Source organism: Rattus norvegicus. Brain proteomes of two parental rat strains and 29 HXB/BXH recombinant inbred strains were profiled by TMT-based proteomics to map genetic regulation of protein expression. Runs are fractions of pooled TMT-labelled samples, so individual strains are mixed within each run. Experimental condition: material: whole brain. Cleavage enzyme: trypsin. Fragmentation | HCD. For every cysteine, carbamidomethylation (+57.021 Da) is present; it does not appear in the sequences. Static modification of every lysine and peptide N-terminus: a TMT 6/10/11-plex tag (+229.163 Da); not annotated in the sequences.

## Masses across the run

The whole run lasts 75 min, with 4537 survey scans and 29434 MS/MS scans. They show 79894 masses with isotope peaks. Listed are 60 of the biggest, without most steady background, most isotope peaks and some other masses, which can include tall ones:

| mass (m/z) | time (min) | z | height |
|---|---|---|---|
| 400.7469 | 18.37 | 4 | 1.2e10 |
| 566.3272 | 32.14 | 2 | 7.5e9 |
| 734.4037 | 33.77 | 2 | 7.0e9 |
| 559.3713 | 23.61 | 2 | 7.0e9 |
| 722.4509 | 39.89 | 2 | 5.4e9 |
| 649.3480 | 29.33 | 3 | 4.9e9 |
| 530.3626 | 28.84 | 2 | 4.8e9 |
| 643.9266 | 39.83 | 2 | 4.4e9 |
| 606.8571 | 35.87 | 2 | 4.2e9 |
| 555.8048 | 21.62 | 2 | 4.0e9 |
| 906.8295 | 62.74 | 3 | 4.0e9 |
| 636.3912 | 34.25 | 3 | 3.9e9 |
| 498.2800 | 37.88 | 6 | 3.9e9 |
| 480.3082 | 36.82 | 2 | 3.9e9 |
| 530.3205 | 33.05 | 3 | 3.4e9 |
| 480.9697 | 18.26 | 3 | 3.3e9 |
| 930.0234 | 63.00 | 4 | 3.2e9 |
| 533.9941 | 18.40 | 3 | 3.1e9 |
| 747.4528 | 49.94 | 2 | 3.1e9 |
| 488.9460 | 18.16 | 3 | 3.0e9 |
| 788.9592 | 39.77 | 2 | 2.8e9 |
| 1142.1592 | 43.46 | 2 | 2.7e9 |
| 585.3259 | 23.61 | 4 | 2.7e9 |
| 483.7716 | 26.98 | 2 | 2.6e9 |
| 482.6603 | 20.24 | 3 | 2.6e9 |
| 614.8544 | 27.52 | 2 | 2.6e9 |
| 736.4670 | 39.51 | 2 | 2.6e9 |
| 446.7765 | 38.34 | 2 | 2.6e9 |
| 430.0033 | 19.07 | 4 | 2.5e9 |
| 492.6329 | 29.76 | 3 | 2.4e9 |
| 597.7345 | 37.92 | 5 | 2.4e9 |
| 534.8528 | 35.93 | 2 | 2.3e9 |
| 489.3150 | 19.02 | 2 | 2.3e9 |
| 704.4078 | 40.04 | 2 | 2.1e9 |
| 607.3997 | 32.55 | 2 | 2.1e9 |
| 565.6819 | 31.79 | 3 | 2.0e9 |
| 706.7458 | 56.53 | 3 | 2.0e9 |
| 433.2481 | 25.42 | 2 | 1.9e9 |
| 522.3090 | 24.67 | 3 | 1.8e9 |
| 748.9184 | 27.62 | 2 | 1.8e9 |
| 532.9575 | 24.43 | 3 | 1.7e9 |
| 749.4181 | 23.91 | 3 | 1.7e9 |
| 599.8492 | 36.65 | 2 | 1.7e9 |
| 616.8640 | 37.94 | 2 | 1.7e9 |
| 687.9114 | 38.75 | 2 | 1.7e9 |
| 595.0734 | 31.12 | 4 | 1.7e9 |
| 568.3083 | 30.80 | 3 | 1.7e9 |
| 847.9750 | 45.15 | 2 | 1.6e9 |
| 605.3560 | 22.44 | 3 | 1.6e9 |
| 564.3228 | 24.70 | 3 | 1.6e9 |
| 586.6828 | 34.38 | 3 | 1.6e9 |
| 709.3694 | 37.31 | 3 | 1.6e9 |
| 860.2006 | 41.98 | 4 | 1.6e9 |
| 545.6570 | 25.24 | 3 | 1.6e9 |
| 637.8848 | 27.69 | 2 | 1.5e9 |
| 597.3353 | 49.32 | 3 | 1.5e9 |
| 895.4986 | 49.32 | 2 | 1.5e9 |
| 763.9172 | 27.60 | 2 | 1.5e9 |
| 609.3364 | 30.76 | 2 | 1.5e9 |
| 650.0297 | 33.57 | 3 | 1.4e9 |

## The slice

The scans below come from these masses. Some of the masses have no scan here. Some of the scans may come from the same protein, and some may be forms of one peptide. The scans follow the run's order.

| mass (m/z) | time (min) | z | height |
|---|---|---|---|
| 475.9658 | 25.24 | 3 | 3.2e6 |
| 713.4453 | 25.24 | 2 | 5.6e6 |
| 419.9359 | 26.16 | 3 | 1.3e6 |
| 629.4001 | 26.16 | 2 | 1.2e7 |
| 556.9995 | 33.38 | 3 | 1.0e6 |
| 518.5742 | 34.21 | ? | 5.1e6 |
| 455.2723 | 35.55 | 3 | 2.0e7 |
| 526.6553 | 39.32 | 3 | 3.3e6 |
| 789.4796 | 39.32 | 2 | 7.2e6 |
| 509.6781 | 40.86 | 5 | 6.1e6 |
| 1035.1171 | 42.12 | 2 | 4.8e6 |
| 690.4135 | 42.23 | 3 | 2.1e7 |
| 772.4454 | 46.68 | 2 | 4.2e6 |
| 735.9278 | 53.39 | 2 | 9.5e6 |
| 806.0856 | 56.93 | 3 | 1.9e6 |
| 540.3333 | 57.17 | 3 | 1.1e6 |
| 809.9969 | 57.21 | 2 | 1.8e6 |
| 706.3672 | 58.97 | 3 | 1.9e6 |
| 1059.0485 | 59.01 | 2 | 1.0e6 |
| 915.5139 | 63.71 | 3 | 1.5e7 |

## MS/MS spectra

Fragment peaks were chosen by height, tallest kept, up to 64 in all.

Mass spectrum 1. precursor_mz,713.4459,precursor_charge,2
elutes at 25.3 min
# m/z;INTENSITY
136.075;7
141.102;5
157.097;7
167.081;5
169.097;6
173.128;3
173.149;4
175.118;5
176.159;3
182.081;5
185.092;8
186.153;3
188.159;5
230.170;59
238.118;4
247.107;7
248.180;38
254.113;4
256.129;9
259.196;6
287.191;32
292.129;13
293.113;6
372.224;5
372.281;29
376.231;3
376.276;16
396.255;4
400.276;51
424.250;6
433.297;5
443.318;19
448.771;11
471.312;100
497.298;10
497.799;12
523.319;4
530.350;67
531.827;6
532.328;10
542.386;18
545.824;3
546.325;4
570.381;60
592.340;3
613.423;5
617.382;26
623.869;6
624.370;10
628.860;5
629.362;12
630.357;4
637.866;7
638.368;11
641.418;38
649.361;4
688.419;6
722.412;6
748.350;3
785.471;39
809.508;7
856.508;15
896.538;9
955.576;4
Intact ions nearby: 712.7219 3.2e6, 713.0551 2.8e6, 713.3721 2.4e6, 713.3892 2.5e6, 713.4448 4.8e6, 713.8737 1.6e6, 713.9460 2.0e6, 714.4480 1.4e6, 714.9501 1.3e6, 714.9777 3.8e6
Potential peptides:
  GLAVAPASPGK [0.99]
Source protein: NHS like 3 (Nhsl3, A0A8I6B5N9)
Marked peaks: y1 +K at 376.276, y2 +G at 433.297, y3 +P at 530.350, y4 +S at 617.382, y5 +A at 688.419, y6 +P at 785.471, y7 +A at 856.508, y8 +V at 955.576, b1 +G at 287.191, b2 +L at 400.276, b3 +A at 471.312, b4 +V at 570.381, b5 +A at 641.418, b7 +PA at 809.508, b8 +S at 896.538, a1 at 259.196, a2 at 372.281, a3 at 443.318, a4 at 542.386, a5 at 613.423, internal-AP-CO at 141.102, internal-SP-CO at 157.097, internal-SP-H2O at 167.081, internal-AP at 169.097, internal-SP at 185.092, internal-PAS-H2O at 238.118, internal-PAS at 256.129, tag ion at 230.170

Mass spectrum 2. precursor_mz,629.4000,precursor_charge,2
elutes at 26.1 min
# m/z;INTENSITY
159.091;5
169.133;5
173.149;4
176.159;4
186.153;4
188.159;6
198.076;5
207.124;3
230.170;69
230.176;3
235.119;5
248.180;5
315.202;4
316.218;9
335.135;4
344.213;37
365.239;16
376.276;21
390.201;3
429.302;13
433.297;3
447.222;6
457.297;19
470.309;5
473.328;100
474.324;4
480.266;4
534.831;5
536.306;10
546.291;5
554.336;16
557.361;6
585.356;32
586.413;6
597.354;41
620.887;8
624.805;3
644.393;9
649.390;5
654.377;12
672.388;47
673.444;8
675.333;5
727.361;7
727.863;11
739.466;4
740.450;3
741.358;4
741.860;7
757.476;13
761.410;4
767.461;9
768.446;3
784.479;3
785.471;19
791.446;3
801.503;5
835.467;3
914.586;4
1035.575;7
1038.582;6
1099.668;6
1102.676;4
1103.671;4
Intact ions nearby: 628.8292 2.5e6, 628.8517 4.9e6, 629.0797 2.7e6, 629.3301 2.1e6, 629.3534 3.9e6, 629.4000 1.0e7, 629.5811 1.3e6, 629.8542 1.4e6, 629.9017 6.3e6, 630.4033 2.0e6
Potential peptides:
  NLQSIPK [0.99]
Source protein: Transmembrane protein 94 (Tmem94, A0A8I6AA40)
Marked peaks: y1 +K at 376.276, y2 +P at 473.328, y3 +I at 586.413, y4 +S at 673.444, y5 +Q at 801.503, y6 +L at 914.586, b1 +N at 344.213, b2 +L at 457.297, b3 +Q at 585.356, b4 +S at 672.388, b5 +I at 785.471, y5-NH3 at 784.479, b4-H2O at 654.377, b5-H2O at 767.461, b5-NH3 at 768.446, a1 at 316.218, a2 at 429.302, a3 at 557.361, a4 at 644.393, a5 at 757.476, precursor-NH3++ at 620.887, tag ion at 230.170

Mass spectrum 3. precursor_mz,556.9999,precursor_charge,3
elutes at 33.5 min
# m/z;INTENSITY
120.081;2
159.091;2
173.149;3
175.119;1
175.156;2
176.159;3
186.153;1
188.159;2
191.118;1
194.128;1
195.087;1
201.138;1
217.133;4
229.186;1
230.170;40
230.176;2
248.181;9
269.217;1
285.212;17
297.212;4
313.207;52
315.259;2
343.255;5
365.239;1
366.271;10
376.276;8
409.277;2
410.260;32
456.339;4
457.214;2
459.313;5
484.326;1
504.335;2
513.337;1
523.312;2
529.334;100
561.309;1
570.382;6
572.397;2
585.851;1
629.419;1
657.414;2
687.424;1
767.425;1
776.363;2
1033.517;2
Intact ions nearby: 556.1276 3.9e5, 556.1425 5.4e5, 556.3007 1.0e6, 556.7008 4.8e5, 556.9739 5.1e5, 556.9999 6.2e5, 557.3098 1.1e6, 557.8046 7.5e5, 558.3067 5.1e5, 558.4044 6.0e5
Potential peptides:
  HTLGEVWIQK [0.35]
Source protein: 60S ribosomal export protein NMD3 (Nmd3, F6PUQ7), if the peptide is right
Marked peaks: y1 +K at 376.276, y2 +Q at 504.335, b5 at 767.425, imm W at 159.091, tag ion at 230.170

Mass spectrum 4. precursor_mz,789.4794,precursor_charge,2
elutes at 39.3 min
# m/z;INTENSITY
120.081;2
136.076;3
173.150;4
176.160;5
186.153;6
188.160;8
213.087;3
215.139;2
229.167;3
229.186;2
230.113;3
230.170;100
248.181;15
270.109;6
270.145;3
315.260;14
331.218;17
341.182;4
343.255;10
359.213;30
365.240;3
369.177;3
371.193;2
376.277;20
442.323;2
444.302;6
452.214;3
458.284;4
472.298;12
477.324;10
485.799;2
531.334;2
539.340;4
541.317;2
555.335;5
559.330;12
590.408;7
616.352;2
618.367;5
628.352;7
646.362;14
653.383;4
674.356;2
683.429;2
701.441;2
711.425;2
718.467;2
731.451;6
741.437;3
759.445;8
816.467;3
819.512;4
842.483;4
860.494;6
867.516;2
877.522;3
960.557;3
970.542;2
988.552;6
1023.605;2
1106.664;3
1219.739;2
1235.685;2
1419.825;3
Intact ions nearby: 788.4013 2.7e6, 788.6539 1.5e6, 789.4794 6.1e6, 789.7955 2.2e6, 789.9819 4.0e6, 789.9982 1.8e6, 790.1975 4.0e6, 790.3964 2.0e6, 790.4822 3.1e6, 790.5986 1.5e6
Potential peptides:
  EISSLTQLTK [0.99]
Source protein: Golgin B1 (Golgb1, G3V6A8)
Marked peaks: y1 +K at 376.277, y2 +T at 477.324, y3 +L at 590.408, y4 +Q at 718.467, y5 +T at 819.512, y8 +SSL at 1106.664, y9 +I at 1219.739, b1 +E at 359.213, b2 +I at 472.298, b3 +S at 559.330, b4 +S at 646.362, b5 +L at 759.445, b6 +T at 860.494, b7 +Q at 988.552, y4-NH3 at 701.441, b3-H2O at 541.317, b4-H2O at 628.352, b5-H2O at 741.437, b6-H2O at 842.483, b7-H2O at 970.542, a1 at 331.218, a2 at 444.302, a3 at 531.334, a4 at 618.367, a5 at 731.451, a7 at 960.557, internal-LT at 215.139, internal-TQ at 230.113, tag ion at 230.170
Probably mixed in: LPDGVTINYK/2 at m/z 789.47, with y2 at 539.340, b3 at 555.335, y3 at 653.383, b5 at 711.425, y5 at 867.516, y7 at 1023.605, y9 at 1235.685

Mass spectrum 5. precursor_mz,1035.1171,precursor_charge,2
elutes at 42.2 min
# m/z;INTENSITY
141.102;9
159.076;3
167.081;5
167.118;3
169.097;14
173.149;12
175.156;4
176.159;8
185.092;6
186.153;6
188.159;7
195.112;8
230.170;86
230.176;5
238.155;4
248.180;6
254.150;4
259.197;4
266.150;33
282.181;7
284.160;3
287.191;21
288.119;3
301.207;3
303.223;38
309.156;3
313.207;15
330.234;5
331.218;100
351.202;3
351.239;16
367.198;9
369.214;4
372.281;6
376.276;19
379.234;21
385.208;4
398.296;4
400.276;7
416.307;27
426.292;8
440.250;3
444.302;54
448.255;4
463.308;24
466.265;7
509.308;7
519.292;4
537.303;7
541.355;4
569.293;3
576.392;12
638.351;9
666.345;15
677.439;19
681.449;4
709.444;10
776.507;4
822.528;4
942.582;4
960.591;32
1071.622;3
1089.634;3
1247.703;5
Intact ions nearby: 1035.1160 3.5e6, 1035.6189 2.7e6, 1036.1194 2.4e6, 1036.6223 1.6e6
Potential peptides:
  TLPPAISAEPSVTLSK [0.99]
Source protein: Protein LYRIC (Mtdh, Q9Z1W6)
Marked peaks: y1 +K at 376.276, y2 +S at 463.308, y3 +L at 576.392, y4 +T at 677.439, y5 +V at 776.507, y7 +PS at 960.591, y8 +E at 1089.634, y10 +SA at 1247.703, b1 +T at 331.218, b2 +L at 444.302, b3 +P at 541.355, b5 +PA at 709.444, b6 +I at 822.528, y7-H2O at 942.582, y8-H2O at 1071.622, b2-H2O at 426.292, a1 at 303.223, a2 at 416.307, a5 at 681.449, internal-PA-CO at 141.102, internal-SA at 159.076, internal-PS-H2O at 167.081, internal-PP-CO at 167.118, internal-PA at 169.097, internal-PS at 185.092, internal-PP at 195.112, internal-PPA at 266.150, internal-PAI at 282.181, internal-PSV at 284.160, internal-SAE at 288.119, internal-PAIS at 369.214, internal-LPPA at 379.234, internal-PSVT at 385.208, internal-PAISA at 440.250, internal-PPAIS at 466.265, internal-PPAISA at 537.303, internal-PAISAE at 569.293, tag ion at 230.170

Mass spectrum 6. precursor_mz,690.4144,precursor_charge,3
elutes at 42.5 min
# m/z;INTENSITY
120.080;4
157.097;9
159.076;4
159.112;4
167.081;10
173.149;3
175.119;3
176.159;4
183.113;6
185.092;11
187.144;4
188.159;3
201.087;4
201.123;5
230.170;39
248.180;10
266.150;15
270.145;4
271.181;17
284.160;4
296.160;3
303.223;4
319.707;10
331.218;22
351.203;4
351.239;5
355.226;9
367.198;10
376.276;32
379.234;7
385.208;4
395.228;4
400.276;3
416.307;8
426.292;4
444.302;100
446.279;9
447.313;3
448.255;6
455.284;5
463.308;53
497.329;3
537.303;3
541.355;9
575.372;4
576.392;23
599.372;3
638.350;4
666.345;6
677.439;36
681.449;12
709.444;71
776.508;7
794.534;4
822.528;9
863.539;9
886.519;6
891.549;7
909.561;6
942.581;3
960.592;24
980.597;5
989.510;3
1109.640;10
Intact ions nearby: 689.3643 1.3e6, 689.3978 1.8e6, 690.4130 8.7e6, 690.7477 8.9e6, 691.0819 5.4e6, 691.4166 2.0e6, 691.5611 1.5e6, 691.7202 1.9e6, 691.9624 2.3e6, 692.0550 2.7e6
Same neutral mass as scan 5, in a different charge state and at about the same time. The peaks in common include scan 5's b5, b6, y1, y2, y3, y4, y5 and y7.
Potential peptides:
  TLPPAISAEPSVTLSK [0.99]
Source protein: Protein LYRIC (Mtdh, Q9Z1W6)
Marked peaks: y1 +K at 376.276, y2 +S at 463.308, y3 +L at 576.392, y4 +T at 677.439, y5 +V at 776.508, y6 +S at 863.539, y7 +P at 960.592, b1 +T at 331.218, b2 +L at 444.302, b3 +P at 541.355, b5 +PA at 709.444, b6 +I at 822.528, b7 +S at 909.561, b8 +A at 980.597, b9 +E at 1109.640, y2-NH3 at 446.279, y7-H2O at 942.581, b2-H2O at 426.292, b7-H2O at 891.549, a1 at 303.223, a2 at 416.307, a5 at 681.449, a6 at 794.534, internal-PS-CO at 157.097, internal-SA at 159.076, internal-PS-H2O at 167.081, internal-IS-H2O at 183.113, internal-PS at 185.092, internal-AE at 201.087, internal-IS at 201.123, internal-PPA at 266.150, internal-PSV at 284.160, internal-LPPA at 379.234, internal-PSVT at 385.208, internal-PPAISA at 537.303, tag ion at 230.170

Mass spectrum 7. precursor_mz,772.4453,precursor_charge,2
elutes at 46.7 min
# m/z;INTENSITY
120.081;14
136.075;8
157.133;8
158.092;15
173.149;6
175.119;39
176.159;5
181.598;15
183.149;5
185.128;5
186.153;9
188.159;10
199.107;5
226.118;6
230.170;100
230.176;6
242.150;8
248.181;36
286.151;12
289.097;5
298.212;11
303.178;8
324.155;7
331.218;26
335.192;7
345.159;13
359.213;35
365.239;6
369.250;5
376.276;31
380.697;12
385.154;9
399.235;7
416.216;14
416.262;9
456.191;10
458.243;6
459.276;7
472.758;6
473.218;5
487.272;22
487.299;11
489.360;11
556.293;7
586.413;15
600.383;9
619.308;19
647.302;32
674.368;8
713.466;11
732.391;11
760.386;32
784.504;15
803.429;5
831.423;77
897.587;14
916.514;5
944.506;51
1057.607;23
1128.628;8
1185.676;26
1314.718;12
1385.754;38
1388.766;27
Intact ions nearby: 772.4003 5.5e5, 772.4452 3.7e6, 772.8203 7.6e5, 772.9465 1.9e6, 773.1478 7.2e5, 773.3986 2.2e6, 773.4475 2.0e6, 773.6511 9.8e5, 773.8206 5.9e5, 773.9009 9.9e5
Potential peptides:
  EQCLALLALGAR [0.99]
Source protein: ubiquitinyl hydrolase 1 (Usp35, F1M8S4)
Marked peaks: y1 +R at 175.119, y3 +GA at 303.178, y4 +L at 416.262, y5 +A at 487.299, y6 +L at 600.383, y7 +L at 713.466, y8 +A at 784.504, y9 +L at 897.587, y11 +QC at 1185.676, b1 +E at 359.213, b2 +Q at 487.272, b3 +C at 647.302, b4 +L at 760.386, b5 +A at 831.423, b6 +L at 944.506, b8 +LA at 1128.628, y1-NH3 at 158.092, y3-NH3 at 286.151, y4-NH3 at 399.235, a1 at 331.218, a2 at 459.276, a3 at 619.308, a4 at 732.391, a5 at 803.429, a6 at 916.514, internal-LA-CO at 157.133, internal-LA at 185.128, internal-ALG at 242.150, internal-QC at 289.097, internal-LAL at 298.212, internal-CLA at 345.159, internal-ALLA at 369.250, internal-CLAL at 458.243, internal-QCLA at 473.218, tag ion at 230.170

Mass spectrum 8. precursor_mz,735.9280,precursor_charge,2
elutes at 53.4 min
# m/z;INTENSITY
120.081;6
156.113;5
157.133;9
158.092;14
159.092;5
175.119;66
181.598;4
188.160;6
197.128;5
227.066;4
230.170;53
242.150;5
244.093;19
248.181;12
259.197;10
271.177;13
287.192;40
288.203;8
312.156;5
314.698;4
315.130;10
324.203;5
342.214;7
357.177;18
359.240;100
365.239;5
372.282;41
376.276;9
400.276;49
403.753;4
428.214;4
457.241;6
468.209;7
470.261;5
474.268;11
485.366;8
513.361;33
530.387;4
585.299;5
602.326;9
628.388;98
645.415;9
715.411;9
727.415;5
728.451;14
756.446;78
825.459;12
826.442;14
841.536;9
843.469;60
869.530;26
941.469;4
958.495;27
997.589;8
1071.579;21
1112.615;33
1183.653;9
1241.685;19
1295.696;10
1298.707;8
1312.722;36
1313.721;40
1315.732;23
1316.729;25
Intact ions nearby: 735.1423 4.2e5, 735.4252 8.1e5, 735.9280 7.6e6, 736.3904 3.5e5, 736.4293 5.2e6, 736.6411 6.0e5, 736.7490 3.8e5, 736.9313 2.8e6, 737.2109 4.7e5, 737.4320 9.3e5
Potential peptides:
  GIIDQIQDALR [0.99]
Source protein: Transmembrane protein 94 (Tmem94, A0A8I6AA40)
Marked peaks: y1 +R at 175.119, y2 +L at 288.203, y3 +A at 359.240, y4 +D at 474.268, y5 +Q at 602.326, y6 +I at 715.411, y7 +Q at 843.469, y8 +D at 958.495, y9 +I at 1071.579, b1 +G at 287.192, b2 +I at 400.276, b3 +I at 513.361, b4 +D at 628.388, b5 +Q at 756.446, b6 +I at 869.530, b7 +Q at 997.589, b8 +D at 1112.615, b9 +A at 1183.653, y1-NH3 at 158.092, y2-NH3 at 271.177, y3-NH3 at 342.214, y4-NH3 at 457.241, y5-NH3 at 585.299, y7-H2O at 825.459, y7-NH3 at 826.442, y8-NH3 at 941.469, a1 at 259.197, a2 at 372.282, a3 at 485.366, a5 at 728.451, a6 at 841.536, precursor-NH3++ at 727.415, internal-QI at 242.150, internal-DQ at 244.093, internal-QDA at 315.130, internal-IDQ at 357.177, internal-IQDA at 428.214, internal-IIDQ at 470.261, tag ion at 230.170

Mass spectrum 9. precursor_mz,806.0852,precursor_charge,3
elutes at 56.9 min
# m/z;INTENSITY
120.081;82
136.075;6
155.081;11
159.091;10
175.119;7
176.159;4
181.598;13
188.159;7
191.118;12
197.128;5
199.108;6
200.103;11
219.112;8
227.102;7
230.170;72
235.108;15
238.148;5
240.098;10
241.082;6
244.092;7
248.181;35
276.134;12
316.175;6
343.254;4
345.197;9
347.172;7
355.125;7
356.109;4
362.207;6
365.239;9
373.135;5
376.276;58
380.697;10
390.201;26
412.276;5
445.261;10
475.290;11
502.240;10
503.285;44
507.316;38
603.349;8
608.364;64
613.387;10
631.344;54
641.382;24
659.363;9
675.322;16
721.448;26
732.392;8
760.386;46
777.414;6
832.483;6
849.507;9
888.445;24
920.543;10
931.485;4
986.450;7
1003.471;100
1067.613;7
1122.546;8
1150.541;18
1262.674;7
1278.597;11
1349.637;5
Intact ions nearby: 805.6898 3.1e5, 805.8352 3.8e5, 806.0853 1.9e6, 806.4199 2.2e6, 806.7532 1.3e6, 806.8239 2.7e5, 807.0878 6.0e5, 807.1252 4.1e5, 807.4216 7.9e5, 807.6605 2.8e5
Potential peptides:
  CIQEQDFQAFAQLTMK [0.99]
Source protein: Diphosphomevalonate decarboxylase (Mvd, Q62967)
Marked peaks: y1 +K at 376.276, y2 +M at 507.316, y3 +T at 608.364, y4 +L at 721.448, y5 +Q at 849.507, y6 +A at 920.543, y7 +F at 1067.613, b1 +C at 390.201, b2 +I at 503.285, b3 +Q at 631.344, b4 +E at 760.386, b5 +Q at 888.445, b6 +D at 1003.471, b7 +F at 1150.541, b8 +Q at 1278.597, b9 +A at 1349.637, y5-NH3 at 832.483, b6-NH3 at 986.450, a1 at 362.207, a2 at 475.290, a3 at 603.349, a4 at 732.392, a7 at 1122.546, internal-AF-CO at 191.118, internal-QA at 200.103, internal-AF at 219.112, internal-QD at 244.092, internal-FQ at 276.134, internal-FQA at 347.172, internal-EQD-H2O at 355.125, internal-EQD at 373.135, imm F at 120.081, tag ion at 230.170

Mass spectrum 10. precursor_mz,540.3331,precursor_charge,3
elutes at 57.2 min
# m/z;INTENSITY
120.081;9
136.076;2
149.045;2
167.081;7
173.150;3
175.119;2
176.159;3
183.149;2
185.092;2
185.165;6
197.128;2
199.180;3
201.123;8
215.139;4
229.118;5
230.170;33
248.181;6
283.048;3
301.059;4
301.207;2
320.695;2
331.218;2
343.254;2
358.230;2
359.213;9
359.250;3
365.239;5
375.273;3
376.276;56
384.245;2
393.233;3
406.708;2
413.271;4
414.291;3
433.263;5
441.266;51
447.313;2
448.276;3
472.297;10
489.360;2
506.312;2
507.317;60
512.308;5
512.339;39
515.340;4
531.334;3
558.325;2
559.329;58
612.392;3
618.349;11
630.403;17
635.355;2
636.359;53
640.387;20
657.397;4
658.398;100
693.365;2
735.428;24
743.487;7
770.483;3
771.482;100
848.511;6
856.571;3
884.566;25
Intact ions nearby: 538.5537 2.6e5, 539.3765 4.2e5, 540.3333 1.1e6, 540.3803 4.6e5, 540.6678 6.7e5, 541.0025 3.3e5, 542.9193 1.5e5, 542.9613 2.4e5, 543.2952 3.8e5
Potential peptides:
  ELSVLLVEMK [0.99]
Source protein: Golgin B1 (Golgb1, G3V6A8)
Marked peaks: y1 +K at 376.276, y2 +M at 507.317, y3 +E at 636.359, y4 +V at 735.428, y5 +L at 848.511, b1 +E at 359.213, b2 +L at 472.297, b3 +S at 559.329, b4 +V at 658.398, b5 +L at 771.482, b6 +L at 884.566, y1-NH3 at 359.250, y3-H2O at 618.349, b4-H2O at 640.387, a1 at 331.218, a3 at 531.334, a4 at 630.403, a5 at 743.487, a6 at 856.571, internal-LS at 201.123, internal-VE at 229.118, tag ion at 230.170

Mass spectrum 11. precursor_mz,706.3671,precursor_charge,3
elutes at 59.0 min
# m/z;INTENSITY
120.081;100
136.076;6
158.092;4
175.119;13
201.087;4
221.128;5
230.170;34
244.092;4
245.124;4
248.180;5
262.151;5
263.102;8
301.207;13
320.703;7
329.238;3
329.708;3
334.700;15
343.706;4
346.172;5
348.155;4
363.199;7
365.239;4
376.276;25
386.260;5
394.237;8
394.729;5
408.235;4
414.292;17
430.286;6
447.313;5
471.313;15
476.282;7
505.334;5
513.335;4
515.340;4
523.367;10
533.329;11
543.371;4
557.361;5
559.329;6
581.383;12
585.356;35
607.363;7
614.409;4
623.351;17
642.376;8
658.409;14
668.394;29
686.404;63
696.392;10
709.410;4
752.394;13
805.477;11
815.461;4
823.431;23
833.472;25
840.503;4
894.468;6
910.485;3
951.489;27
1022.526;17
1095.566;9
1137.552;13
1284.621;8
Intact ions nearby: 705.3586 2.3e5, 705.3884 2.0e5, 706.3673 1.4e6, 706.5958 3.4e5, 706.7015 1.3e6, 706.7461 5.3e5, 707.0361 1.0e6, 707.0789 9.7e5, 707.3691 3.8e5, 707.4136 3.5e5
Potential peptides:
  AIGNTFFDAGAAEFLTSR [0.99]
Source protein: Pyridine nucleotide-disulfide oxidoreductase domain-containing protein 1 (Pyroxd1, Q68FS6)
Marked peaks: y1 +R at 175.119, y2 +S at 262.151, y3 +T at 363.199, y4 +L at 476.282, y5 +F at 623.351, y6 +E at 752.394, y7 +A at 823.431, y8 +A at 894.468, y9 +G at 951.489, y10 +A at 1022.526, y11 +D at 1137.552, y12 +F at 1284.621, b1 +A at 301.207, b2 +I at 414.292, b3 +G at 471.313, b4 +N at 585.356, b5 +T at 686.404, b6 +F at 833.472, b8 +FD at 1095.566, y1-NH3 at 158.092, y2-NH3 at 245.124, y3-NH3 at 346.172, b5-H2O at 668.394, b6-H2O at 815.461, a4 at 557.361, a5 at 658.409, a6 at 805.477, internal-AE at 201.087, internal-DAG at 244.092, internal-FD at 263.102, internal-AEF at 348.155, imm F at 120.081, tag ion at 230.170

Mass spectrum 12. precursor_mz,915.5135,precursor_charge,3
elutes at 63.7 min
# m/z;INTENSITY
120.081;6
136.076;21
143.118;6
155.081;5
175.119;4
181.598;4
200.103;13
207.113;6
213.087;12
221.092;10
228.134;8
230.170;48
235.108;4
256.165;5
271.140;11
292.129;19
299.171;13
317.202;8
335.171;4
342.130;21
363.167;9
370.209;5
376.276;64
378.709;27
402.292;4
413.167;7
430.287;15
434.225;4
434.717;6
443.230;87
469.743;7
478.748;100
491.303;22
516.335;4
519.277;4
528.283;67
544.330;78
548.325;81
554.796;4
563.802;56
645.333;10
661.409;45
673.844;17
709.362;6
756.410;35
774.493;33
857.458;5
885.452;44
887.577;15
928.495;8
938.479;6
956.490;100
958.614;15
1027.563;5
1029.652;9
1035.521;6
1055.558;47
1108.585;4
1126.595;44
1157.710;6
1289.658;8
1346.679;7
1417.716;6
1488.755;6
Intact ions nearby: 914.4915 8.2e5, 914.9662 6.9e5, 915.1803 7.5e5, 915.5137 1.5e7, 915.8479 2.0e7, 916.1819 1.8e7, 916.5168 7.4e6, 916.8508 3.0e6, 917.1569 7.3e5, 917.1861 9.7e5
Potential peptides:
  SINPDEAVAYGAAVQAAILIGDK [0.99]
Source protein: Heat shock-related 70 kDa protein 2 (Hspa2, P14659)
Marked peaks: y1 +K at 376.276, y2 +D at 491.303, y3 +G at 548.325, y4 +I at 661.409, y5 +L at 774.493, y6 +I at 887.577, y7 +A at 958.614, y8 +A at 1029.652, y9 +Q at 1157.710, b1 +S at 317.202, b2 +I at 430.287, b3 +N at 544.330, b5 +PD at 756.410, b6 +E at 885.452, b7 +A at 956.490, b8 +V at 1055.558, b9 +A at 1126.595, b10 +Y at 1289.658, b11 +G at 1346.679, b12 +A at 1417.716, b13 +A at 1488.755, b7-H2O at 938.479, b9-H2O at 1108.585, a2 at 402.292, a3 at 516.335, a6 at 857.458, a7 at 928.495, a8 at 1027.563, internal-QA at 200.103, internal-AY-CO at 207.113, internal-PD at 213.087, internal-YG at 221.092, internal-IN at 228.134, internal-AY at 235.108, internal-AAI at 256.165, internal-QAA at 271.140, internal-AYG at 292.129, internal-AVQ at 299.171, internal-PDE at 342.130, internal-AYGA at 363.167, internal-AAVQ at 370.209, internal-PDEA at 413.167, imm Y at 136.076, tag ion at 230.170

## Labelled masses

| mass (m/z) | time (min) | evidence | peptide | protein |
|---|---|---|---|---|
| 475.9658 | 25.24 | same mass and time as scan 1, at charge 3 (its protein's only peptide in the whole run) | GLAVAPASPGK | Nhsl3 (rests on one peptide) |
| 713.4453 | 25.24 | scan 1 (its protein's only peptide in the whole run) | GLAVAPASPGK | Nhsl3 (rests on one peptide) |
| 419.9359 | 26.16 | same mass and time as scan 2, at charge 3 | NLQSIPK | Tmem94 |
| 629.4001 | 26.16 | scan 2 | NLQSIPK | Tmem94 |
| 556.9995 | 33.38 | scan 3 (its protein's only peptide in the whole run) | HTLGEVWIQK (only a guess) | Nmd3, if the peptide is right (rests on one peptide) |
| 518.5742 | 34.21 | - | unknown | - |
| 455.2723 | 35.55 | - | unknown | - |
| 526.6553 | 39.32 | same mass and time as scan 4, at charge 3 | EISSLTQLTK | Golgb1 |
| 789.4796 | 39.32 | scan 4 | EISSLTQLTK | Golgb1 |
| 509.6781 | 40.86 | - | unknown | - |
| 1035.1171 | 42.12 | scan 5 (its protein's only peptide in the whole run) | TLPPAISAEPSVTLSK | Mtdh (rests on one peptide) |
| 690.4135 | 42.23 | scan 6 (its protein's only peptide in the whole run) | TLPPAISAEPSVTLSK | Mtdh (rests on one peptide) |
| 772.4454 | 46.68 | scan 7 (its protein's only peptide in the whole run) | EQCLALLALGAR | Usp35 (rests on one peptide) |
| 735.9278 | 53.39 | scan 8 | GIIDQIQDALR | Tmem94 |
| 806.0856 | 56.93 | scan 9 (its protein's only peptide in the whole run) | CIQEQDFQAFAQLTMK | Mvd (rests on one peptide) |
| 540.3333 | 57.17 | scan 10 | ELSVLLVEMK | Golgb1 |
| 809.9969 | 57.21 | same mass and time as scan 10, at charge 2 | ELSVLLVEMK | Golgb1 |
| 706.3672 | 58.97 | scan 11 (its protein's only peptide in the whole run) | AIGNTFFDAGAAEFLTSR | Pyroxd1 (rests on one peptide) |
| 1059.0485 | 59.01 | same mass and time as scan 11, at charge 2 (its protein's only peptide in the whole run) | AIGNTFFDAGAAEFLTSR | Pyroxd1 (rests on one peptide) |
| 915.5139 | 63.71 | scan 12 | SINPDEAVAYGAAVQAAILIGDK | Hspa2 |

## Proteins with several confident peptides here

- Scans 2 and 8: 2 peptides of Transmembrane protein 94 (Tmem94, A0A8I6AA40). These scans cover residues 184-194 and 1214-1220 of its 1414 residues.
- Scans 4 and 10: 2 peptides of Golgin B1 (Golgb1, G3V6A8). These scans cover residues 559-568 and 709-718 of its 3228 residues.